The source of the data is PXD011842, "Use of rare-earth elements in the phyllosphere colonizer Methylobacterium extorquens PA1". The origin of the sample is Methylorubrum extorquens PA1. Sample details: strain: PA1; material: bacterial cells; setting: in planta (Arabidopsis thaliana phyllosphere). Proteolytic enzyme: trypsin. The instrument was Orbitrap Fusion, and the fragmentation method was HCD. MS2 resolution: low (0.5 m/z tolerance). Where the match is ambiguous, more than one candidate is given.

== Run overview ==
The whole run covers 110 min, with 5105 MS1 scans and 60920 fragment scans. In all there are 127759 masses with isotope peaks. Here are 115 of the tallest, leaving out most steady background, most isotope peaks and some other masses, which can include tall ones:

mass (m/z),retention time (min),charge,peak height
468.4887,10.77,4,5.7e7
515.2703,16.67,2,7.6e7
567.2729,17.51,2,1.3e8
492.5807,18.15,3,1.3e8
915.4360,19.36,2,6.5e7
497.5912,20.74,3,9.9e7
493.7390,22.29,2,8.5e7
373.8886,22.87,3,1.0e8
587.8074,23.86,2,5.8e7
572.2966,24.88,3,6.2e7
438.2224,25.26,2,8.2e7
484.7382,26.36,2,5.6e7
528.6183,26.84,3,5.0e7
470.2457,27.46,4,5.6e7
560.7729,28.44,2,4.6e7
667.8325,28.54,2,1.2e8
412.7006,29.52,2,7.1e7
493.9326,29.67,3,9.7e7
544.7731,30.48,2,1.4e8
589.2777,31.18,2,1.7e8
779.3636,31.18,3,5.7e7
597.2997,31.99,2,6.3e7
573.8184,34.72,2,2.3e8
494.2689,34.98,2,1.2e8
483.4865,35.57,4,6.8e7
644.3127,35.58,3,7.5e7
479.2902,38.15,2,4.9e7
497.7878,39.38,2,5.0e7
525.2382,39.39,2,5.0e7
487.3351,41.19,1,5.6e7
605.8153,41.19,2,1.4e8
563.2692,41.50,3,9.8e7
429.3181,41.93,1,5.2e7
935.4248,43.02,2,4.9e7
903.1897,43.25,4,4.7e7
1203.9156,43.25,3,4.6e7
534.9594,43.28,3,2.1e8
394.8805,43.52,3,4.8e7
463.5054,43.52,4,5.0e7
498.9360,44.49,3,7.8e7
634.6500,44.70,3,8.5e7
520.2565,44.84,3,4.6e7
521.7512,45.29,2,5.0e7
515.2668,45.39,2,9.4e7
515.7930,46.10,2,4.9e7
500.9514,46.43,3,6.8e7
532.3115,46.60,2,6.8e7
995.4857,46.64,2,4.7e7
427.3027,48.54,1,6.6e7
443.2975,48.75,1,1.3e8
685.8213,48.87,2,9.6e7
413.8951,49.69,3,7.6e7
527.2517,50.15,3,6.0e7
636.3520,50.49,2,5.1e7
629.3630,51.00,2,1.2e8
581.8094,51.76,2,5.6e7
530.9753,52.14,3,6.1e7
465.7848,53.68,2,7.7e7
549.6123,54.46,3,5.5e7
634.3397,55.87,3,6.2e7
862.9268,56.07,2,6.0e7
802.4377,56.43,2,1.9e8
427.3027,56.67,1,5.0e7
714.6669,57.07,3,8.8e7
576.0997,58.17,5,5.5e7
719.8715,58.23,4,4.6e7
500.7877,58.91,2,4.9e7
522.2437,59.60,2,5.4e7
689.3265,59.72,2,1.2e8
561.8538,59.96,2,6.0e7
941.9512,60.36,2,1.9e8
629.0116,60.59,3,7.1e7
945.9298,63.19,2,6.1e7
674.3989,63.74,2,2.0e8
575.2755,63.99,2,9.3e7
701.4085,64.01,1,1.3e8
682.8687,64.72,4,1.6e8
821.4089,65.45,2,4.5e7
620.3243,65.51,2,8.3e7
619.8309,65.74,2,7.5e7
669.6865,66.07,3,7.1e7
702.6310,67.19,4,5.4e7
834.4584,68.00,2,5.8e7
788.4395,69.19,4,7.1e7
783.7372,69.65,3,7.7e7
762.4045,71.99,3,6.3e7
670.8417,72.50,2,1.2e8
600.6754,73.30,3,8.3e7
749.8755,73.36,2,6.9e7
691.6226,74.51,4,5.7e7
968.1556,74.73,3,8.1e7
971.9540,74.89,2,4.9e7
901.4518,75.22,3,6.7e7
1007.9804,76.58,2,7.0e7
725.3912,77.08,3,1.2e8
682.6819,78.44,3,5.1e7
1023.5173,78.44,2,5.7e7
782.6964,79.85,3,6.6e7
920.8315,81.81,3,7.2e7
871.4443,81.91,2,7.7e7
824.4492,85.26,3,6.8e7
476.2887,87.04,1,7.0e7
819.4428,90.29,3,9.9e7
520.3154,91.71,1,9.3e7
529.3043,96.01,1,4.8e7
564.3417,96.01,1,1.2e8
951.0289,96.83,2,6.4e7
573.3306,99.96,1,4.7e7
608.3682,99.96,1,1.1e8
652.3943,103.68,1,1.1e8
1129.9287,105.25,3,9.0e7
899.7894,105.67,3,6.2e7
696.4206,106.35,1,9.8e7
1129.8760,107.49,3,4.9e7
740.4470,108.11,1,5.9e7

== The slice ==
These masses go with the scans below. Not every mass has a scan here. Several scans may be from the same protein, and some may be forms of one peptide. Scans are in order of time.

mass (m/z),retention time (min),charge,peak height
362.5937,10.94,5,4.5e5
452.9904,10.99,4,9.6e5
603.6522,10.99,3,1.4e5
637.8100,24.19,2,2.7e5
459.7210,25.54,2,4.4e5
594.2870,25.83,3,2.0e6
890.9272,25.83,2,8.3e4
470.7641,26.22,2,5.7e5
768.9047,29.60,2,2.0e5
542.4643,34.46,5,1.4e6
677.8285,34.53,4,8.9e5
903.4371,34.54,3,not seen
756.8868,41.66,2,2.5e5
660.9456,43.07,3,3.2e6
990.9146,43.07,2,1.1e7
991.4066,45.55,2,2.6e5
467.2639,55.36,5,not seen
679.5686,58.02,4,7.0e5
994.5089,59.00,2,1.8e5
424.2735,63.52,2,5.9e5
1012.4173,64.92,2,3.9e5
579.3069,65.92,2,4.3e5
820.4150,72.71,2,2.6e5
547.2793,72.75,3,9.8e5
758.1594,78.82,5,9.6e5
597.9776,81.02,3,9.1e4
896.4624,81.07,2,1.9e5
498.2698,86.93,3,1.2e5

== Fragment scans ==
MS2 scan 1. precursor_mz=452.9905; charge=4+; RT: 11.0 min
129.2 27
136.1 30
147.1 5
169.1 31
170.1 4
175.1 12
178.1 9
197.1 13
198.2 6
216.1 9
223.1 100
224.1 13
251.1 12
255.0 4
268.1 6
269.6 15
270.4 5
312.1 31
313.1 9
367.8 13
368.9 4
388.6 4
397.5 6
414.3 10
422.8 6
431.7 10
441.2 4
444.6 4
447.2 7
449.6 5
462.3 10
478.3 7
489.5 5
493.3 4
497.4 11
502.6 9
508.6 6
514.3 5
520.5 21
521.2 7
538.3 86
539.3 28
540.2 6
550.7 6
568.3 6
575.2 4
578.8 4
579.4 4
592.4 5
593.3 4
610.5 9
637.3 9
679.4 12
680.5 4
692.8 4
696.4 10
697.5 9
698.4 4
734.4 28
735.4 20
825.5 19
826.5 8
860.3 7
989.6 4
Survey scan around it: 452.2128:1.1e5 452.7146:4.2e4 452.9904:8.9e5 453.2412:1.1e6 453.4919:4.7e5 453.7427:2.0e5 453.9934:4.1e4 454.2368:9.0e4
Interpreted peaks: 175.1: y1, 312.1: y2, 441.2: y3, 538.3: y4, 269.6: y4^2+, 637.3: y5, 734.4: y6, 367.8: y6^2+, 431.7: y7^2+, 520.5: y13^3+, 251.1: b2, 860.3: b7, 223.1: a2, 136.1: immonium Y, 539.3: y4 isotope
Top hit: SYEQRPVSKPVPEHR
Confidence: confident
Could also be: none in contention
Protein: Uncharacterized protein (TK0001_5205, A0A1P8QK16, Methylorubrum extorquens)

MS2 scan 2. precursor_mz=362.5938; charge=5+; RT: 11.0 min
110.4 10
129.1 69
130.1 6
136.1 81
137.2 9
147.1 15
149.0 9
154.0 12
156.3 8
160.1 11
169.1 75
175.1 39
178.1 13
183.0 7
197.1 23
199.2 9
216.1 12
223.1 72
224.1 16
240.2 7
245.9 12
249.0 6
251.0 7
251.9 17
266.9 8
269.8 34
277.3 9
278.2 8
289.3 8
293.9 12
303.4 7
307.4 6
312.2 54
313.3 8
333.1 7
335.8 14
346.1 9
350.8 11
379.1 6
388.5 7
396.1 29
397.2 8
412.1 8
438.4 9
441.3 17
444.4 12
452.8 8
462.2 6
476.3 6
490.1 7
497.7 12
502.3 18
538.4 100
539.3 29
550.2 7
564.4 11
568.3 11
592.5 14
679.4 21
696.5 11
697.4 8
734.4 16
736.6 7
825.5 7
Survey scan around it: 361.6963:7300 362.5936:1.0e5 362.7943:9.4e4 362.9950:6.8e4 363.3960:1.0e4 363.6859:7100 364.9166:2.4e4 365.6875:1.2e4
The same neutral mass as scan 1, in a different charge state and at about the same time. Shared peaks include that scan's b2, y1, y2, y3, y4^2+ and y6.
Interpreted peaks: 175.1: y1, 312.2: y2, 441.3: y3, 269.8: y4^2+, 734.4: y6, 251.0: b2, 564.4: y10-H2O^2+, 490.1: b4-H2O, 223.1: a2, 538.4: y4 or b9^2+, 136.1: immonium Y
Top hit: SYEQRPVSKPVPEHR
Confidence: confident
Could also be: none in contention
Protein: Uncharacterized protein (TK0001_5205, A0A1P8QK16, Methylorubrum extorquens)

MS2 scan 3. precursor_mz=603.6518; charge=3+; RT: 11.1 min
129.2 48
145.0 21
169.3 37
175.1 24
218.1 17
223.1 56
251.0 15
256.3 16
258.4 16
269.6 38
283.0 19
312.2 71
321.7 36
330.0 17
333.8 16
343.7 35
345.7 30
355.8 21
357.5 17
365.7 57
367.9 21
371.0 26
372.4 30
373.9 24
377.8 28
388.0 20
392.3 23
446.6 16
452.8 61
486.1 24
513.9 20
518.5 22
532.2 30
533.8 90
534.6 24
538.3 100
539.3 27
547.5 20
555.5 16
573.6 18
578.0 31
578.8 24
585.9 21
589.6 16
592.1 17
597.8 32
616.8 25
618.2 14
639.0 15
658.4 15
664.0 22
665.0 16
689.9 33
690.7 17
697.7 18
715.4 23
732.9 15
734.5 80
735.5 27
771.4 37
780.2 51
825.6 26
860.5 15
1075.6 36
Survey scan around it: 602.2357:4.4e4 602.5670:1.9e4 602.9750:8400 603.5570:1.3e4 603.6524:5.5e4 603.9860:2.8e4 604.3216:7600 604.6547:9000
Same neutral mass as scan 1, in a different charge state and at about the same time. Recurring here: that scan's b2, b7, y1, y2, y4, y4^2+, y6 and y6^2+.
Interpreted peaks: 175.1: y1, 312.2: y2, 538.3: y4, 269.6: y4^2+, 734.5: y6, 367.9: y6^2+, 573.6: y10^2+, 715.4: y12^2+, 780.2: y13^2+, 251.0: b2, 860.5: b7, 1075.6: b9, 578.0: b10-H2O^2+, 223.1: a2, 597.8: p-H2O^3+, 539.3: y4 isotope, 735.5: y6 isotope
Top hit: SYEQRPVSKPVPEHR
Confidence: confident
Could also be: none in contention
Protein: Uncharacterized protein (TK0001_5205, A0A1P8QK16, Methylorubrum extorquens)

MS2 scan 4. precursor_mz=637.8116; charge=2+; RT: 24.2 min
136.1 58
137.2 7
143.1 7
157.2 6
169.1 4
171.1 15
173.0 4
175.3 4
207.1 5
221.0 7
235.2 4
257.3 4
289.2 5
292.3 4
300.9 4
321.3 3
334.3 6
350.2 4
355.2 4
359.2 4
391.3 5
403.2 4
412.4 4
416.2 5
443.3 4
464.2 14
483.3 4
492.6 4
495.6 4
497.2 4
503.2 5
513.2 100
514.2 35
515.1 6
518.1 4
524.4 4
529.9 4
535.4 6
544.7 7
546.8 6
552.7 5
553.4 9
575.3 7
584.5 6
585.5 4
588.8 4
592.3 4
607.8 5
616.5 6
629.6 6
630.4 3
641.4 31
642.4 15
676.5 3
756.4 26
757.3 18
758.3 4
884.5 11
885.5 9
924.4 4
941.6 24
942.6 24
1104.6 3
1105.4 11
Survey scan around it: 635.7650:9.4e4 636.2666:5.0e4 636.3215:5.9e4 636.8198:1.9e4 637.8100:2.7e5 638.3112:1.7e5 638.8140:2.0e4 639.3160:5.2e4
Interpreted peaks: 175.3: y1, 359.2: y3, 416.2: y4, 513.2: y5, 584.5: y6, 641.4: y7, 321.3: y7^2+, 756.4: y8, 884.5: y9, 941.6: y10, 1104.6: y11, 171.1: b2, 334.3: b3, 391.3: b4, 157.2: y1-H2O, 143.1: a2, 136.1: immonium Y, 514.2: y5 isotope, 642.4: y7 isotope
Top hit: VAYGQDGAPGPSR
Confidence: confident
Could also be: none in contention
Protein: histidine kinase (KEC54_14680, A0AAX3W8X6, Methylorubrum extorquens)

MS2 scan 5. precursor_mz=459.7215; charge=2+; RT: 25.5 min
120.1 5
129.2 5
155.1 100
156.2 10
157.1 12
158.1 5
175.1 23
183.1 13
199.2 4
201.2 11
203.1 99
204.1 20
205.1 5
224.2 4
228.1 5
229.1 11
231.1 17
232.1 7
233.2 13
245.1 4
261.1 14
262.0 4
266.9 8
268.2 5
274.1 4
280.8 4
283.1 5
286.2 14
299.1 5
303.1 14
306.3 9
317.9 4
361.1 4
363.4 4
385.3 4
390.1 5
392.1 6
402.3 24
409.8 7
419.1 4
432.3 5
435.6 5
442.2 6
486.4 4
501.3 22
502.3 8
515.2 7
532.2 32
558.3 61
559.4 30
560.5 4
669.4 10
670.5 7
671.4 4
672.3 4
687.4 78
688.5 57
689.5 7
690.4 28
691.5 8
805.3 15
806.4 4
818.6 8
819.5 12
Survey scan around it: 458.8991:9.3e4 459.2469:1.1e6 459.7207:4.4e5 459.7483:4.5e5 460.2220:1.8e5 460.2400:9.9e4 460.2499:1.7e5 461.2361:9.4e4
Interpreted peaks: 175.1: y1, 306.3: y2, 532.2: y4, 690.4: y6, 805.3: y7, 229.1: b2, 286.2: b3, 157.1: y1-H2O, 515.2: y4-NH3, 268.2: b3-H2O, 201.2: a2, 691.5: y6 isotope, 806.4: y7 isotope
Top hit: IDGTPEMR
Confidence: probable
Could also be: none in contention
Protein: tRNA threonylcarbamoyladenosine biosynthesis protein TsaE (Mchl_4895, B7KSJ2, Methylorubrum extorquens)

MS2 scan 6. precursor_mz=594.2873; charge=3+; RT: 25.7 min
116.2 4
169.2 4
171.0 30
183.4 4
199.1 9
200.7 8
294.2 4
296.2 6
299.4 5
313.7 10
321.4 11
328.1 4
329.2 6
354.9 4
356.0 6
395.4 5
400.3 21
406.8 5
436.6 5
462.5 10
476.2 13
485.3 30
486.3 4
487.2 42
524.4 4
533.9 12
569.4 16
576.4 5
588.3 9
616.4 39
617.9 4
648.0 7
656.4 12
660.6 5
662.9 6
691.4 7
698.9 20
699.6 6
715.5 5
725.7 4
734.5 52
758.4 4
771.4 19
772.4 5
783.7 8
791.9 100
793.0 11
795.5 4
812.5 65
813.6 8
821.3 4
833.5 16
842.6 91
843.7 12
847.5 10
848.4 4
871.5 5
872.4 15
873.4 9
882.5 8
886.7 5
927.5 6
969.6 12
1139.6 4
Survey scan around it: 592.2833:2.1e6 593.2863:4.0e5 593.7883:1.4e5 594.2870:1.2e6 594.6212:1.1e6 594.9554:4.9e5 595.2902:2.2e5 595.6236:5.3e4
Interpreted peaks: 400.3: y4, 200.7: y4^2+, 487.2: y5, 616.4: y6, 715.5: y7, 812.5: y8, 406.8: y8^2+, 927.5: y9, 1139.6: y11, 698.9: y13^2+, 734.5: y14^2+, 791.9: y15^2+, 842.6: y16^2+, 199.1: b2, 969.6: b9, 485.3: b9^2+, 533.9: b10^2+, 648.0: b12^2+, 691.4: b13^2+, 833.5: y16-H2O^2+, 296.2: b3-H2O, 476.2: b9-H2O^2+, 171.0: a2, 588.3: p-H2O^3+, 813.6: y8 isotope
Top hit: PTDATRPDDPVESPGAR
Confidence: confident
Could also be: none in contention
Protein: Uncharacterized protein (TK0001_5205, A0A1P8QK16, Methylorubrum extorquens)

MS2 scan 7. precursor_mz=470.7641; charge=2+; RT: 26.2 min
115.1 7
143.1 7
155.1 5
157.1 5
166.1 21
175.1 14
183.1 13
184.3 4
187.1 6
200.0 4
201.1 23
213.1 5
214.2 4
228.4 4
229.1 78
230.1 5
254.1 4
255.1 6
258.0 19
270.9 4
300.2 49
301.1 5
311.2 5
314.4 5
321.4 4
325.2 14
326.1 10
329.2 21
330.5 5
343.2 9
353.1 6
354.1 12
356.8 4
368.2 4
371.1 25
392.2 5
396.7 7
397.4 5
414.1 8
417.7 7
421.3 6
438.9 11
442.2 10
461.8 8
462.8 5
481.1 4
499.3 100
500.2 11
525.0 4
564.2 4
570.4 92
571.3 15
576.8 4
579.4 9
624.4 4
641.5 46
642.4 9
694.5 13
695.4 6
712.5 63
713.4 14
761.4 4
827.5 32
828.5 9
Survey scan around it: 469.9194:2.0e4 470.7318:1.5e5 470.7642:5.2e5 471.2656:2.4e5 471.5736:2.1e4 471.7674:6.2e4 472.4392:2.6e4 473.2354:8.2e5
Interpreted peaks: 175.1: y1, 499.3: y5, 570.4: y6, 641.5: y7, 712.5: y8, 356.8: y8^2+, 827.5: y9, 229.1: b2, 300.2: b3, 157.1: y1-H2O, 624.4: y7-NH3, 201.1: a2, 343.2: a4, 354.1: y3-NH3 or b4-NH3, 371.1: b4 or y3, 442.2: b5 or y4, 461.8: p-H2O^2+, 500.2: y5 isotope, 571.3: y6 isotope, 642.4: y7 isotope, 713.4: y8 isotope, 828.5: y9 isotope
Top hit: IDAAAGAPVR
Confidence: confident
Could also be: none in contention
Protein: histidine kinase (BK022_23990, A0A1S1P137, Methylorubrum extorquens)

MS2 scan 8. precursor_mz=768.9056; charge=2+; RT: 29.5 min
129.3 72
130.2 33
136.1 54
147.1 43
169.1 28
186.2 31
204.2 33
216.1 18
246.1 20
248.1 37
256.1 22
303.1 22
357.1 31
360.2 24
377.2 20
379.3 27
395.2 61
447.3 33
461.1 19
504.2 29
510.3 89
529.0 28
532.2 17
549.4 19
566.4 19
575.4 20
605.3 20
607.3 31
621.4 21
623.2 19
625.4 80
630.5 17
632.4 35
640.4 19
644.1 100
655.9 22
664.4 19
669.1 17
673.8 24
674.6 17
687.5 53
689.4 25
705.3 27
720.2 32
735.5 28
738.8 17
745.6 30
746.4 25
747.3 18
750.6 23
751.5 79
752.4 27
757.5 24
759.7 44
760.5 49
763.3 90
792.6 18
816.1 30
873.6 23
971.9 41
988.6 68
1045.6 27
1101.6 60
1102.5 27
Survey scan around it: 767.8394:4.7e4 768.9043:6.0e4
Interpreted peaks: no assignments
Top hit: no confident match

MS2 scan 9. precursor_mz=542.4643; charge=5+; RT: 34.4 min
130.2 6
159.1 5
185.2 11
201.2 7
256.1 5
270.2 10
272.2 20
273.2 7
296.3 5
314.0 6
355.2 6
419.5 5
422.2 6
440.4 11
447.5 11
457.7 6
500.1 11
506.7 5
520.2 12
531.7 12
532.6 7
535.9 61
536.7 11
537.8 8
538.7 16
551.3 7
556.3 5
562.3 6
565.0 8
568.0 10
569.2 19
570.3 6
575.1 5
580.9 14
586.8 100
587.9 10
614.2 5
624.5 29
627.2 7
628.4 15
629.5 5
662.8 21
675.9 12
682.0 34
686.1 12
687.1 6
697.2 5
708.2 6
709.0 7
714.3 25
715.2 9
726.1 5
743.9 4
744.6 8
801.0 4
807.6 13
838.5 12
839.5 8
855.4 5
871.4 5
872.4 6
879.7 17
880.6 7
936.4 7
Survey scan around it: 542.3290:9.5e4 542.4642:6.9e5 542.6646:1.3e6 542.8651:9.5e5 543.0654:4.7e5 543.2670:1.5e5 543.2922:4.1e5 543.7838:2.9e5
Interpreted peaks: 272.2: y2, 201.2: y3^2+, 500.1: y8^2+, 628.4: y10^2+, 686.1: y11^2+, 807.6: y13^2+, 879.7: y15^2+, 586.8: y15^3+, 624.5: y16^3+, 662.8: y17^3+, 682.0: y18^3+, 714.3: y19^3+, 185.2: b2, 256.1: b3, 440.4: b5, 569.2: b6, 838.5: b9, 422.2: b5-H2O, 551.3: b6-H2O, 568.0: b13-H2O^2+ or y14^3+, 159.1: immonium W, 570.3: b6 isotope, 839.5: b9 isotope
Top hit: SPAPSEPGDIGSGWDKEKPSREEPR
Confidence: confident
Could also be: none in contention
Protein: Uncharacterized protein (TK0001_5205, A0A1P8QK16, Methylorubrum extorquens)

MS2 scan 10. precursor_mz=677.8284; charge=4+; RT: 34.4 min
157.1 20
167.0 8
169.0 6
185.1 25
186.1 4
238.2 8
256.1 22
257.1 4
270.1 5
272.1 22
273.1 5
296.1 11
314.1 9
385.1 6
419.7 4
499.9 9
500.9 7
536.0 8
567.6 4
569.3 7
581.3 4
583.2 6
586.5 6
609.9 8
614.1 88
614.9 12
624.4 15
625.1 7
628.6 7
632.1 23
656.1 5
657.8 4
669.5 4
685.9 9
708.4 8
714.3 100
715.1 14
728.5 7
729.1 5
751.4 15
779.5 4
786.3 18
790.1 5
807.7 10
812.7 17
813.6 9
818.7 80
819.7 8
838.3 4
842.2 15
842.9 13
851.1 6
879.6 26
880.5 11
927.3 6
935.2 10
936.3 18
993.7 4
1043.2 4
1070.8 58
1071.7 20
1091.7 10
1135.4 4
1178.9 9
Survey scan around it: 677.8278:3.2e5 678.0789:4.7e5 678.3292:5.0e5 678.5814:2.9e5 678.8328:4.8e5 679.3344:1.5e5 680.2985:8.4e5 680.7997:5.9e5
Same neutral mass as scan 9, at another charge and at about the same time. The peaks in common include that scan's b9, y2, y8^2+, y11^2+, y13^2+, y15^2+, y16^3+ and y19^3+.
Interpreted peaks: 272.1: y2, 499.9: y8^2+, 685.9: y11^2+, 807.7: y13^2+, 851.1: y14^2+, 879.6: y15^2+, 936.3: y16^2+, 624.4: y16^3+, 993.7: y17^2+, 1070.8: y19^2+, 714.3: y19^3+, 1178.9: y21^2+, 786.3: y21^3+, 818.7: y22^3+, 185.1: b2, 256.1: b3, 569.3: b6, 838.3: b9, 167.0: b2-H2O, 238.2: b3-H2O, 157.1: a2 or y1-H2O, 842.2: y23^3+ or y14-H2O^2+
Top hit: SPAPSEPGDIGSGWDKEKPSREEPR
Confidence: confident
Could also be: none in contention
Protein: Uncharacterized protein (TK0001_5205, A0A1P8QK16, Methylorubrum extorquens)

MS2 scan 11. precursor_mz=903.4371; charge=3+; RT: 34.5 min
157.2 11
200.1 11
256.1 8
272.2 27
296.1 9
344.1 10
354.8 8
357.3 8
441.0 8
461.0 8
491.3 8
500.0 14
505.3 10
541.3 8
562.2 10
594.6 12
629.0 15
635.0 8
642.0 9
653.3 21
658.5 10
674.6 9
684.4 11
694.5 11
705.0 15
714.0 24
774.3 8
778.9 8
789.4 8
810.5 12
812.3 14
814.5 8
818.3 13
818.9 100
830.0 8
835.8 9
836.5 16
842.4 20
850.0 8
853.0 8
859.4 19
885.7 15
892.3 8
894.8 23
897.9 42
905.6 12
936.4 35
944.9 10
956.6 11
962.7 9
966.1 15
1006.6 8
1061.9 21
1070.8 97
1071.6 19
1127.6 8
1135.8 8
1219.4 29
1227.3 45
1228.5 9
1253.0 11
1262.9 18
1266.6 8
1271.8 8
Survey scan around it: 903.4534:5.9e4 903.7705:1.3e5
Same neutral mass as scan 9, at another charge and at about the same time. Recurring here: scan 9's b3, y2 and y8^2+.
Interpreted peaks: 272.2: y2, 500.0: y8^2+, 1127.6: y9, 778.9: y12^2+, 936.4: y16^2+, 1070.8: y19^2+, 1227.3: y22^2+, 818.9: y22^3+, 1262.9: y23^2+, 256.1: b3, 1219.4: b23^2+, 541.3: a6, 157.2: a2 or y1-H2O, 897.9: p-H2O^3+
Top hit: SPAPSEPGDIGSGWDKEKPSREEPR
Confidence: probable
Could also be: none in contention
Protein: Uncharacterized protein (TK0001_5205, A0A1P8QK16, Methylorubrum extorquens)

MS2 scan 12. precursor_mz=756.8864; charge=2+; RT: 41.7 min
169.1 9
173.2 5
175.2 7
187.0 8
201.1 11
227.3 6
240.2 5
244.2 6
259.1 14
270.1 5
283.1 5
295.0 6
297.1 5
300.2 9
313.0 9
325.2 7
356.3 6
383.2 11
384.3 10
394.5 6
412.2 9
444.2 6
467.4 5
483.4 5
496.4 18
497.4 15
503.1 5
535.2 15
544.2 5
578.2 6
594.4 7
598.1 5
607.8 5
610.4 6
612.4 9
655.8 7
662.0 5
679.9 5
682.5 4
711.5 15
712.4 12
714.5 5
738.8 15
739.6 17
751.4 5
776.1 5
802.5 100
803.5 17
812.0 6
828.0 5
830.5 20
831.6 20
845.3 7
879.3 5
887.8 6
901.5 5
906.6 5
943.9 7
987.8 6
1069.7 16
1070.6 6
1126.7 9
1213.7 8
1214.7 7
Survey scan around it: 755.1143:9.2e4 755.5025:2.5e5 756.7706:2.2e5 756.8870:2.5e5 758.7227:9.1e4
Interpreted peaks: 175.2: y1, 802.5: y8, 901.5: y9, 1069.7: y11, 1126.7: y12, 1213.7: y13, 201.1: b2, 300.2: b3, 444.2: b5, 612.4: b7, 711.5: b8, 594.4: b7-H2O, 173.2: a2, 803.5: y8 isotope, 1070.6: y11 isotope, 1214.7: y13 isotope
Top hit: AEVSGPAVPASGSIDR
Confidence: confident
Could also be: none in contention
Protein: histidine kinase (KEC54_14680, A0AAX3W8X6, Methylorubrum extorquens)

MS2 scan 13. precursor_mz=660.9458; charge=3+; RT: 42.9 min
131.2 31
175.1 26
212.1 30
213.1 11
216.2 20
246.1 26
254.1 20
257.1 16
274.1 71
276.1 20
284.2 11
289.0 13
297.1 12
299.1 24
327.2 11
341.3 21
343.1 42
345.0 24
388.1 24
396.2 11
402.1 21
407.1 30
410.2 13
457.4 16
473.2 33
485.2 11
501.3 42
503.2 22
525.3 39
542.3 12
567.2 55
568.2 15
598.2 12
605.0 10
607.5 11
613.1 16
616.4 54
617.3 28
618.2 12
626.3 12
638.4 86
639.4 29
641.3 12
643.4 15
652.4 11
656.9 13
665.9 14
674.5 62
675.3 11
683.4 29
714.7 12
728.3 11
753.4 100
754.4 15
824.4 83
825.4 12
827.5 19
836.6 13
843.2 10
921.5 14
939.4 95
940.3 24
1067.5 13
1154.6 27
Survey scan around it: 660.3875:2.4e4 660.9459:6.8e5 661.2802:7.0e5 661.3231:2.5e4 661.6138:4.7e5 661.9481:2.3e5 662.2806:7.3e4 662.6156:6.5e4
Interpreted peaks: 175.1: y1, 276.1: y2, 407.1: y3, 567.2: y4, 284.2: y4^2+, 638.4: y5, 753.4: y6, 824.4: y7, 939.4: y8, 1067.5: y9, 1154.6: y10, 683.4: y12^2+, 274.1: b2, 345.0: b3, 402.1: b4, 501.3: b5, 616.4: b6, 827.5: b8, 327.2: b3-H2O, 246.1: a2, 568.2: y4 isotope, 617.3: b6 isotope, 639.4: y5 isotope, 754.4: y6 isotope, 825.4: y7 isotope, 940.3: y8 isotope
Top hit: LC[Carbamidomethyl]AGVDPNSQDADAC[Carbamidomethyl]MTR
Confidence: confident
Could also be: none in contention
Protein: 3',5'-cyclic-nucleotide phosphodiesterase (KEC54_04695, A0A1P8QJZ2, Methylorubrum extorquens)

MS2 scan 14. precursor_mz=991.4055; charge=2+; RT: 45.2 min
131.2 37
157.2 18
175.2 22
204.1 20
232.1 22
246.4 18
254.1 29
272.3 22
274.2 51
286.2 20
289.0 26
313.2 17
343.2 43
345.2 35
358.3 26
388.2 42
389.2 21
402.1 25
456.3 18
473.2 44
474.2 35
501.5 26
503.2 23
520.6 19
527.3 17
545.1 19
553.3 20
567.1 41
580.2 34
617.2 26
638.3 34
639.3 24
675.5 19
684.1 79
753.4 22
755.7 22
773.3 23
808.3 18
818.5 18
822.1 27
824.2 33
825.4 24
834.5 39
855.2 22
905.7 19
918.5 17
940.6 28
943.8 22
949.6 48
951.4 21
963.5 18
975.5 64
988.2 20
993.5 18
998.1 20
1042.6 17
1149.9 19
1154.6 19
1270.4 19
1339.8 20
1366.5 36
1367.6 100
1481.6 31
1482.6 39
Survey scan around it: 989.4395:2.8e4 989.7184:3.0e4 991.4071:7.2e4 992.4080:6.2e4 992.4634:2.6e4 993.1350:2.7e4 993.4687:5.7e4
Against scan 13, this peptide measures about 0.98 Da heavier. Shared peaks include that scan's b2, b3, b4, y1, y4, y5, y6 and y7.
Interpreted peaks: 175.2: y1, 567.1: y4, 638.3: y5, 753.4: y6, 824.2: y7, 1366.5: y12, 684.1: y12^2+, 1481.6: y13, 274.2: b2, 345.2: b3, 402.1: b4, 157.2: y1-H2O, 473.2: a5
Top hit: LC[Carbamidomethyl]AGVDPN[Deamidated]SQDADAC[Carbamidomethyl]MTR
Confidence: probable
Could also be: none in contention
Protein: 3',5'-cyclic-nucleotide phosphodiesterase (KEC54_04695, A0A1P8QJZ2, Methylorubrum extorquens)

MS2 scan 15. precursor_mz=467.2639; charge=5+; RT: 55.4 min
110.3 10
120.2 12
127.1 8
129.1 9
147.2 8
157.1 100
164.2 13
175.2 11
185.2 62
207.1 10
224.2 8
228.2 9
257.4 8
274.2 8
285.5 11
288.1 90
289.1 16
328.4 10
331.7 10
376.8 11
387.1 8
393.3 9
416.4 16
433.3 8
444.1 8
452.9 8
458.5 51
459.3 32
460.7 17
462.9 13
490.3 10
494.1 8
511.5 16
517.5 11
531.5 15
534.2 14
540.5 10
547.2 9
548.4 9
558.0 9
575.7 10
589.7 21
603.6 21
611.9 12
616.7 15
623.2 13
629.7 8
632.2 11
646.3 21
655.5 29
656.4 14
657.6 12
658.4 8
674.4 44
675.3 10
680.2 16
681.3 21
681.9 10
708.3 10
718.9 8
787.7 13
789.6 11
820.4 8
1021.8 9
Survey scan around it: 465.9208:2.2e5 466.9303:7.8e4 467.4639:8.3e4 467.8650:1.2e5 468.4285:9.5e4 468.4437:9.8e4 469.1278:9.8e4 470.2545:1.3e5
Interpreted peaks: 175.2: y1, 288.1: y2, 603.6: y5, 674.4: y6, 787.7: y7, 462.9: y8^2+, 511.5: y9^2+, 680.2: y12^2+, 185.2: b2, 228.2: a3, 157.1: a2 or y1-H2O, 110.3: immonium H, 675.3: y6 isotope
Top hit: AIALVQQHLHEAPHIASIDLR
Confidence: confident
Could also be: none in contention
Protein: histidine kinase (BK022_23990, A0A1S1P137, Methylorubrum extorquens)

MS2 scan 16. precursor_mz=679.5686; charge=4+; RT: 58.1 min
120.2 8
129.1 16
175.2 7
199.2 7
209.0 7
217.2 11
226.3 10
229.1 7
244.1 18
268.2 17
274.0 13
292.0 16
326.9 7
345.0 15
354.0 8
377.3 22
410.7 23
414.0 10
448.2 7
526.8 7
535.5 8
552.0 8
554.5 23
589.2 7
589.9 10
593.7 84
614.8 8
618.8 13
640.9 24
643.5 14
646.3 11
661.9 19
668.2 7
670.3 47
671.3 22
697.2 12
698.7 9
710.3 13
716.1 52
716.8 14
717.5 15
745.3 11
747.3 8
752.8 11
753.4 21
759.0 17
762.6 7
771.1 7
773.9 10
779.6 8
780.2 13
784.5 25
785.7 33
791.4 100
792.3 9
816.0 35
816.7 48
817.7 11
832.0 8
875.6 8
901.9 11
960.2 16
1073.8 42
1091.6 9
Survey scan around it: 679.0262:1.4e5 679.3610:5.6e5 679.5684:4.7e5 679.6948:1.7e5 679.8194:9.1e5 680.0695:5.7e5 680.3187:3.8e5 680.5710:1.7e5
Interpreted peaks: 175.2: y1, 535.5: y4, 268.2: y4^2+, 410.7: y7^2+, 762.6: y14^2+, 554.5: y15^3+, 960.2: y18^2+, 697.2: y20^3+, 1073.8: y21^2+, 716.1: y21^3+, 759.0: y22^3+, 791.4: y23^3+, 129.1: b2, 244.1: b3, 345.0: b4, 780.2: b9-NH3, 120.2: immonium F
Top hit: GADTPQGGLSGNHGADTPFDLGDGFRR
Confidence: confident
Could also be: none in contention
Protein: histidine kinase (BK022_23990, A0A1S1P137, Methylorubrum extorquens)

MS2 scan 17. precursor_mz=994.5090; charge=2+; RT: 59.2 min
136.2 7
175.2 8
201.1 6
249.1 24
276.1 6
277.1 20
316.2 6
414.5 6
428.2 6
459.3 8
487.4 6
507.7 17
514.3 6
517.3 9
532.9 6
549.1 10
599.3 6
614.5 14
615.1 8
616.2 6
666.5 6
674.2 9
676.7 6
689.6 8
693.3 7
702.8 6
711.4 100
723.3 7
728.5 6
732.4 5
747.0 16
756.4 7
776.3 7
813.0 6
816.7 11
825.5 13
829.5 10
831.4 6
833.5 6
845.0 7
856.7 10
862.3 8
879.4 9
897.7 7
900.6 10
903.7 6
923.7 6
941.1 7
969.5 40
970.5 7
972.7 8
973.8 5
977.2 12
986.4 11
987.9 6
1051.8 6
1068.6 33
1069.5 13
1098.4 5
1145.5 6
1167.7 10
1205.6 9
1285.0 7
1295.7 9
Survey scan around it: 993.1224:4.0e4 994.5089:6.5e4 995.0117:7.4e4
Interpreted peaks: no assignments
Top hit: unidentified

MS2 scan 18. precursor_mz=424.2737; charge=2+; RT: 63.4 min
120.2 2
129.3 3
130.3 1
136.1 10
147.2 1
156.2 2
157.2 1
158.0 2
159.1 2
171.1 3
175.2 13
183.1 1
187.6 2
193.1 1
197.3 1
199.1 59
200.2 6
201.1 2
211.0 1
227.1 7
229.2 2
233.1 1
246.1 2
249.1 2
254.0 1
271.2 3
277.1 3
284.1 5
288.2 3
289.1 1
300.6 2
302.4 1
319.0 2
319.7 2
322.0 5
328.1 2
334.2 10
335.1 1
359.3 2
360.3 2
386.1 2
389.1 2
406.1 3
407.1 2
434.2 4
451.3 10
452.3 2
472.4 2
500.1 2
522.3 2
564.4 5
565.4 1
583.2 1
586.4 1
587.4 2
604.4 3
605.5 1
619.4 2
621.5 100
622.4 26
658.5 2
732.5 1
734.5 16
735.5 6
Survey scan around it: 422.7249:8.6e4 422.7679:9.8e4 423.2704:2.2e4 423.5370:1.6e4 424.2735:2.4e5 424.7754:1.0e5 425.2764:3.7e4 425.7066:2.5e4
Interpreted peaks: 175.2: y1, 288.2: y2, 451.3: y3, 564.4: y4, 621.5: y5, 734.5: y6, 227.1: b2, 284.1: b3, 271.2: y2-NH3, 434.2: y3-NH3, 604.4: y5-NH3, 199.1: a2, 136.1: immonium Y, 452.3: y3 isotope, 565.4: y4 isotope, 622.4: y5 isotope, 735.5: y6 isotope
Top hit: LLGLYIR
Confidence: confident
Could also be: none in contention
Protein: tRNA threonylcarbamoyladenosine biosynthesis protein TsaE (Mchl_4895, B7KSJ2, Methylorubrum extorquens)

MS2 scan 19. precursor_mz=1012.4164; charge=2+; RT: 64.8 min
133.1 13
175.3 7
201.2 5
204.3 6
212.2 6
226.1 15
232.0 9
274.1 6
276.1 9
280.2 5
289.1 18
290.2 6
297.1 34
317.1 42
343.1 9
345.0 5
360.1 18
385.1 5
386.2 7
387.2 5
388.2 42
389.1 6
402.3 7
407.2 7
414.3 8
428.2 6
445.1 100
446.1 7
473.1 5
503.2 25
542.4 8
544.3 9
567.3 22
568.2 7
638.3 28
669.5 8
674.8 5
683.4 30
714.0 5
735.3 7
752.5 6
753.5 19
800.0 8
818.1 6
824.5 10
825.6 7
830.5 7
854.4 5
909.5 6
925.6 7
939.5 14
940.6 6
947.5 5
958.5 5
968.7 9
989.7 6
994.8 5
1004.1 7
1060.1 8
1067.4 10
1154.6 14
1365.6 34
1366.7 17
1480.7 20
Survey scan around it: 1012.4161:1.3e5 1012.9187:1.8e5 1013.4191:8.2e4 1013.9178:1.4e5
Against scan 13, the neutral mass is about 43.00 Da heavier. Shared peaks include that scan's y4, y5, y6, y7, y8, y9, y10 and y12^2+. Moved by the same mass: that scan's b2 to 317.1, b3 to 388.2, b4 to 445.1, b5 to 544.3.
Interpreted peaks: 175.3: y1, 276.1: y2, 407.2: y3, 567.3: y4, 638.3: y5, 753.5: y6, 824.5: y7, 939.5: y8, 1067.4: y9, 1154.6: y10, 1365.6: y12, 683.4: y12^2+, 1480.7: y13, 854.4: y16^2+, 317.1: b2, 388.2: b3, 445.1: b4, 544.3: b5, 735.3: y6-H2O, 289.1: a2, 360.1: a3, 389.1: b3 isotope, 446.1: b4 isotope, 568.2: y4 isotope, 825.6: y7 isotope, 940.6: y8 isotope, 1366.7: y12 isotope
Top hit: [Carbamyl]-LC[Carbamidomethyl]AGVDPNSQDADAC[Carbamidomethyl]MTR
Confidence: probable
Could also be: none in contention
Protein: 3',5'-cyclic-nucleotide phosphodiesterase (KEC54_04695, A0A1P8QJZ2, Methylorubrum extorquens)

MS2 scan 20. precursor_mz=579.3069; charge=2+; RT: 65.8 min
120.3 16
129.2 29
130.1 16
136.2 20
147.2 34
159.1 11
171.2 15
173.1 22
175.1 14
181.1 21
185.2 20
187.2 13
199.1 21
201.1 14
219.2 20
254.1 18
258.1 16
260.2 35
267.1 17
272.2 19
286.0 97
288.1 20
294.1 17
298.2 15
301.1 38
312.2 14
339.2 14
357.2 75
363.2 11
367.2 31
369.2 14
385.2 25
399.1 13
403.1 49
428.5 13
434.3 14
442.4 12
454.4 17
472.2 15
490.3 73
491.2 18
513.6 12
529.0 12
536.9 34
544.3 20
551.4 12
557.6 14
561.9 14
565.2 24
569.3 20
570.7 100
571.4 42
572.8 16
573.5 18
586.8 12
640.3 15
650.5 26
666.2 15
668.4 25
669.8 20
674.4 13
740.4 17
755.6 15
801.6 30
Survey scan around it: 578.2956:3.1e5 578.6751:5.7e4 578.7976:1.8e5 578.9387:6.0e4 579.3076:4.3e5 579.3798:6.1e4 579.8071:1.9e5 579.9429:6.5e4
Interpreted peaks: 219.2: y2, 403.1: y4, 490.3: y5, 801.6: y8, 187.2: b2, 286.0: b3, 357.2: b4, 668.4: b7, 201.1: y2-H2O, 385.2: y4-H2O, 472.2: y5-H2O, 339.2: b4-H2O, 159.1: a2, 258.1: a3, 570.7: p-H2O^2+, 491.2: y5 isotope
Top hit: ADVAPTISPSLS
Confidence: confident
Could also be: none in contention
Protein: histidine kinase (BK022_23990, A0A1S1P137, Methylorubrum extorquens)

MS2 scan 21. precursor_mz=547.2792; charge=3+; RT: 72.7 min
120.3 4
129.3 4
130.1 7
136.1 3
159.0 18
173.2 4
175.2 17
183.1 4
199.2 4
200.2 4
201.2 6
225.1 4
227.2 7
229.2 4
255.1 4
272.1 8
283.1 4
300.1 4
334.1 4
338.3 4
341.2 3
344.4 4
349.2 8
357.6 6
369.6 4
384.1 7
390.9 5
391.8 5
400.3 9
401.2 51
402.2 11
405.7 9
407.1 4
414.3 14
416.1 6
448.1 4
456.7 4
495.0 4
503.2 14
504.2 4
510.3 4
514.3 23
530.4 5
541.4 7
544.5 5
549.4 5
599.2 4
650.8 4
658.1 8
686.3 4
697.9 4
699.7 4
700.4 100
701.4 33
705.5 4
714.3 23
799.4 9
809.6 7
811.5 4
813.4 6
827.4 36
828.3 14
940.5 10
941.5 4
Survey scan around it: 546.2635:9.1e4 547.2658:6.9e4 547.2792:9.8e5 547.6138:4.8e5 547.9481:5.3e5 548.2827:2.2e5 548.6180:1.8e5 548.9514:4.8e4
Interpreted peaks: 175.2: y1, 401.2: y3, 514.3: y4, 700.4: y5, 416.1: b3, 503.2: b4, 714.3: b6, 827.4: b7, 414.3: b7^2+, 940.5: b8, 799.4: a7, 136.1: immonium Y, 159.0: immonium W, 402.2: y3 isotope, 504.2: b4 isotope, 701.4: y5 isotope, 828.3: b7 isotope, 941.5: b8 isotope
Top hit: DYHSPNLIWLPER
Confidence: confident
Could also be: none in contention
Protein: tRNA threonylcarbamoyladenosine biosynthesis protein TsaE (Mchl_4895, B7KSJ2, Methylorubrum extorquens)

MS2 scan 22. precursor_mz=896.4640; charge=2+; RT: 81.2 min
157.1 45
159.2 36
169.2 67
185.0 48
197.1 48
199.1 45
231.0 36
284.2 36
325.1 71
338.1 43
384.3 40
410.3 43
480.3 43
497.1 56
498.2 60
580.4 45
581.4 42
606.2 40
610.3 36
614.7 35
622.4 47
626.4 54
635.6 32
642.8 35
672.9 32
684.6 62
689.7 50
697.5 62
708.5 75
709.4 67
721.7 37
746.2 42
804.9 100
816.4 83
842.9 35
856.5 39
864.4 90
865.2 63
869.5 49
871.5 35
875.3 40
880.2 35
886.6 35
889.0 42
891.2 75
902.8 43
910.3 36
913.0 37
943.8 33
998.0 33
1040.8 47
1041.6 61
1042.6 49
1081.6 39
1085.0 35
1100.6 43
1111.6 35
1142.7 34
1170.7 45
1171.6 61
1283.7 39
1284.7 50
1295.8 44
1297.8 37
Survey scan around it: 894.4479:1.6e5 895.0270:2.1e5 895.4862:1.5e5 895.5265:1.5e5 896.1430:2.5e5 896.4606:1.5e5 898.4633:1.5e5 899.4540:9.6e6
Interpreted peaks: 338.1: y2, 580.4: y5, 708.5: y6, 1041.6: y8, 1170.7: y9, 1283.7: y10, 185.0: b2, 622.4: b6, 157.1: a2 or y1-H2O, 159.2: immonium W, 1042.6: y8 isotope
Top hit: IAPVQLEFWQNGAYR
Confidence: confident
Could also be: none in contention
Protein: Pyridoxine/pyridoxamine 5'-phosphate oxidase (pdxH, A0AAX3WD49, Methylorubrum extorquens)

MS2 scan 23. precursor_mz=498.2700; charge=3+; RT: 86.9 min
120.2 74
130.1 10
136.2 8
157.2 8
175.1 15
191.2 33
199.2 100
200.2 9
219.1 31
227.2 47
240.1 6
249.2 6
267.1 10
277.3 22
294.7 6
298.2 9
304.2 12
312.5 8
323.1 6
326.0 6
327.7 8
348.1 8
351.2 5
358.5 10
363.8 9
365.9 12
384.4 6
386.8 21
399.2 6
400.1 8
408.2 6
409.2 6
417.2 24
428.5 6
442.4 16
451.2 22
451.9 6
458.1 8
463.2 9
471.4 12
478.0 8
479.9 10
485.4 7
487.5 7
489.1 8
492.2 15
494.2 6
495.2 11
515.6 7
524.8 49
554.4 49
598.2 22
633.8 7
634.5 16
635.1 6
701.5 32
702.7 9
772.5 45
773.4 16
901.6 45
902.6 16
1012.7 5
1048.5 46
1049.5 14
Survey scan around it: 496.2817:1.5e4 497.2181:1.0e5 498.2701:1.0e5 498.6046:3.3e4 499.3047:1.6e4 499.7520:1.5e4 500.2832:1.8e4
Interpreted peaks: 175.1: y1, 304.2: y2, 417.2: y3, 554.4: y4, 701.5: y5, 351.2: y5^2+, 772.5: y6, 386.8: y6^2+, 901.6: y7, 451.2: y7^2+, 1048.5: y8, 524.8: y8^2+, 598.2: y9^2+, 633.8: y10^2+, 227.2: b2, 298.2: b3, 442.4: y7-H2O^2+, 199.2: a2, 120.2: immonium F, 702.7: y5 isotope, 773.4: y6 isotope, 902.6: y7 isotope, 1049.5: y8 isotope
Top hit: LLAFFEAFHIER
Confidence: confident
Could also be: none in contention
Protein: DUF3305 domain-containing protein (KEC54_01835, A0AAX3WIC8, Methylorubrum extorquens)

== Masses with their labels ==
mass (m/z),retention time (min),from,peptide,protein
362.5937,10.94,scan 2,SYEQRPVSKPVPEHR,Uncharacterized protein (A0A1P8QK16)
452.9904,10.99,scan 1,SYEQRPVSKPVPEHR,Uncharacterized protein (A0A1P8QK16)
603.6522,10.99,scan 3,SYEQRPVSKPVPEHR,Uncharacterized protein (A0A1P8QK16)
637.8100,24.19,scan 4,VAYGQDGAPGPSR,histidine kinase (A0AAX3W8X6)
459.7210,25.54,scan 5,IDGTPEMR,tRNA threonylcarbamoyladenosine biosynthesis protein TsaE (B7KSJ2)
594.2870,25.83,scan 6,PTDATRPDDPVESPGAR,Uncharacterized protein (A0A1P8QK16)
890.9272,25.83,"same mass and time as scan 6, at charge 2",PTDATRPDDPVESPGAR,Uncharacterized protein (A0A1P8QK16)
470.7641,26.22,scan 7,IDAAAGAPVR,histidine kinase (A0A1S1P137)
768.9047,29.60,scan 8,not assigned,-
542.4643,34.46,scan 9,SPAPSEPGDIGSGWDKEKPSREEPR,Uncharacterized protein (A0A1P8QK16)
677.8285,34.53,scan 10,SPAPSEPGDIGSGWDKEKPSREEPR,Uncharacterized protein (A0A1P8QK16)
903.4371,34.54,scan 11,SPAPSEPGDIGSGWDKEKPSREEPR,Uncharacterized protein (A0A1P8QK16)
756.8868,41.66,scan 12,AEVSGPAVPASGSIDR,histidine kinase (A0AAX3W8X6)
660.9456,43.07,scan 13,LC[Carbamidomethyl]AGVDPNSQDADAC[Carbamidomethyl]MTR,"3',5'-cyclic-nucleotide phosphodiesterase (A0A1P8QJZ2)"
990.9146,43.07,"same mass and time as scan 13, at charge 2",LC[Carbamidomethyl]AGVDPNSQDADAC[Carbamidomethyl]MTR,"3',5'-cyclic-nucleotide phosphodiesterase (A0A1P8QJZ2)"
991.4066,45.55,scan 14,LC[Carbamidomethyl]AGVDPN[Deamidated]SQDADAC[Carbamidomethyl]MTR,"3',5'-cyclic-nucleotide phosphodiesterase (A0A1P8QJZ2)"
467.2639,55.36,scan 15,AIALVQQHLHEAPHIASIDLR,histidine kinase (A0A1S1P137)
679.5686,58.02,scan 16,GADTPQGGLSGNHGADTPFDLGDGFRR,histidine kinase (A0A1S1P137)
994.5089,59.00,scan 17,not assigned,-
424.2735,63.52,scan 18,LLGLYIR,tRNA threonylcarbamoyladenosine biosynthesis protein TsaE (B7KSJ2)
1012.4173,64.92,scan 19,[Carbamyl]-LC[Carbamidomethyl]AGVDPNSQDADAC[Carbamidomethyl]MTR,"3',5'-cyclic-nucleotide phosphodiesterase (A0A1P8QJZ2)"
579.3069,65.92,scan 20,ADVAPTISPSLS,histidine kinase (A0A1S1P137)
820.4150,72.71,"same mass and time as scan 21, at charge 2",DYHSPNLIWLPER,tRNA threonylcarbamoyladenosine biosynthesis protein TsaE (B7KSJ2)
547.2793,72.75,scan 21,DYHSPNLIWLPER,tRNA threonylcarbamoyladenosine biosynthesis protein TsaE (B7KSJ2)
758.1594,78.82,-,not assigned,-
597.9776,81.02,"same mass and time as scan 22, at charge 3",IAPVQLEFWQNGAYR,pdxH
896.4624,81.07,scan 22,IAPVQLEFWQNGAYR,pdxH
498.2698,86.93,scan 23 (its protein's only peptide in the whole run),LLAFFEAFHIER,DUF3305 domain-containing protein (A0AAX3WIC8) (rests on one peptide)

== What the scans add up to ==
- Scans 1, 2, 3, 6, 9, 10 and 11: 3 peptides of Uncharacterized protein (TK0001_5205, A0A1P8QK16, Methylorubrum extorquens). These scans cover residues 3-59 of its 69 residues.
- Scans 4 and 12: 2 peptides of histidine kinase (KEC54_14680, A0AAX3W8X6, Methylorubrum extorquens). These scans cover residues 2-17 and 307-319 of its 903 residues.
- Scans 5, 18 and 21: 3 peptides of tRNA threonylcarbamoyladenosine biosynthesis protein TsaE (Mchl_4895, B7KSJ2, Methylorubrum extorquens). These scans cover residues 170-177, 391-403 and 445-451 of its 542 residues.
- Scans 7, 15, 16 and 20: 4 peptides of histidine kinase (BK022_23990, A0A1S1P137, Methylorubrum extorquens). These scans cover residues 2-28, 197-217, 283-292 and 348-359 of its 359 residues.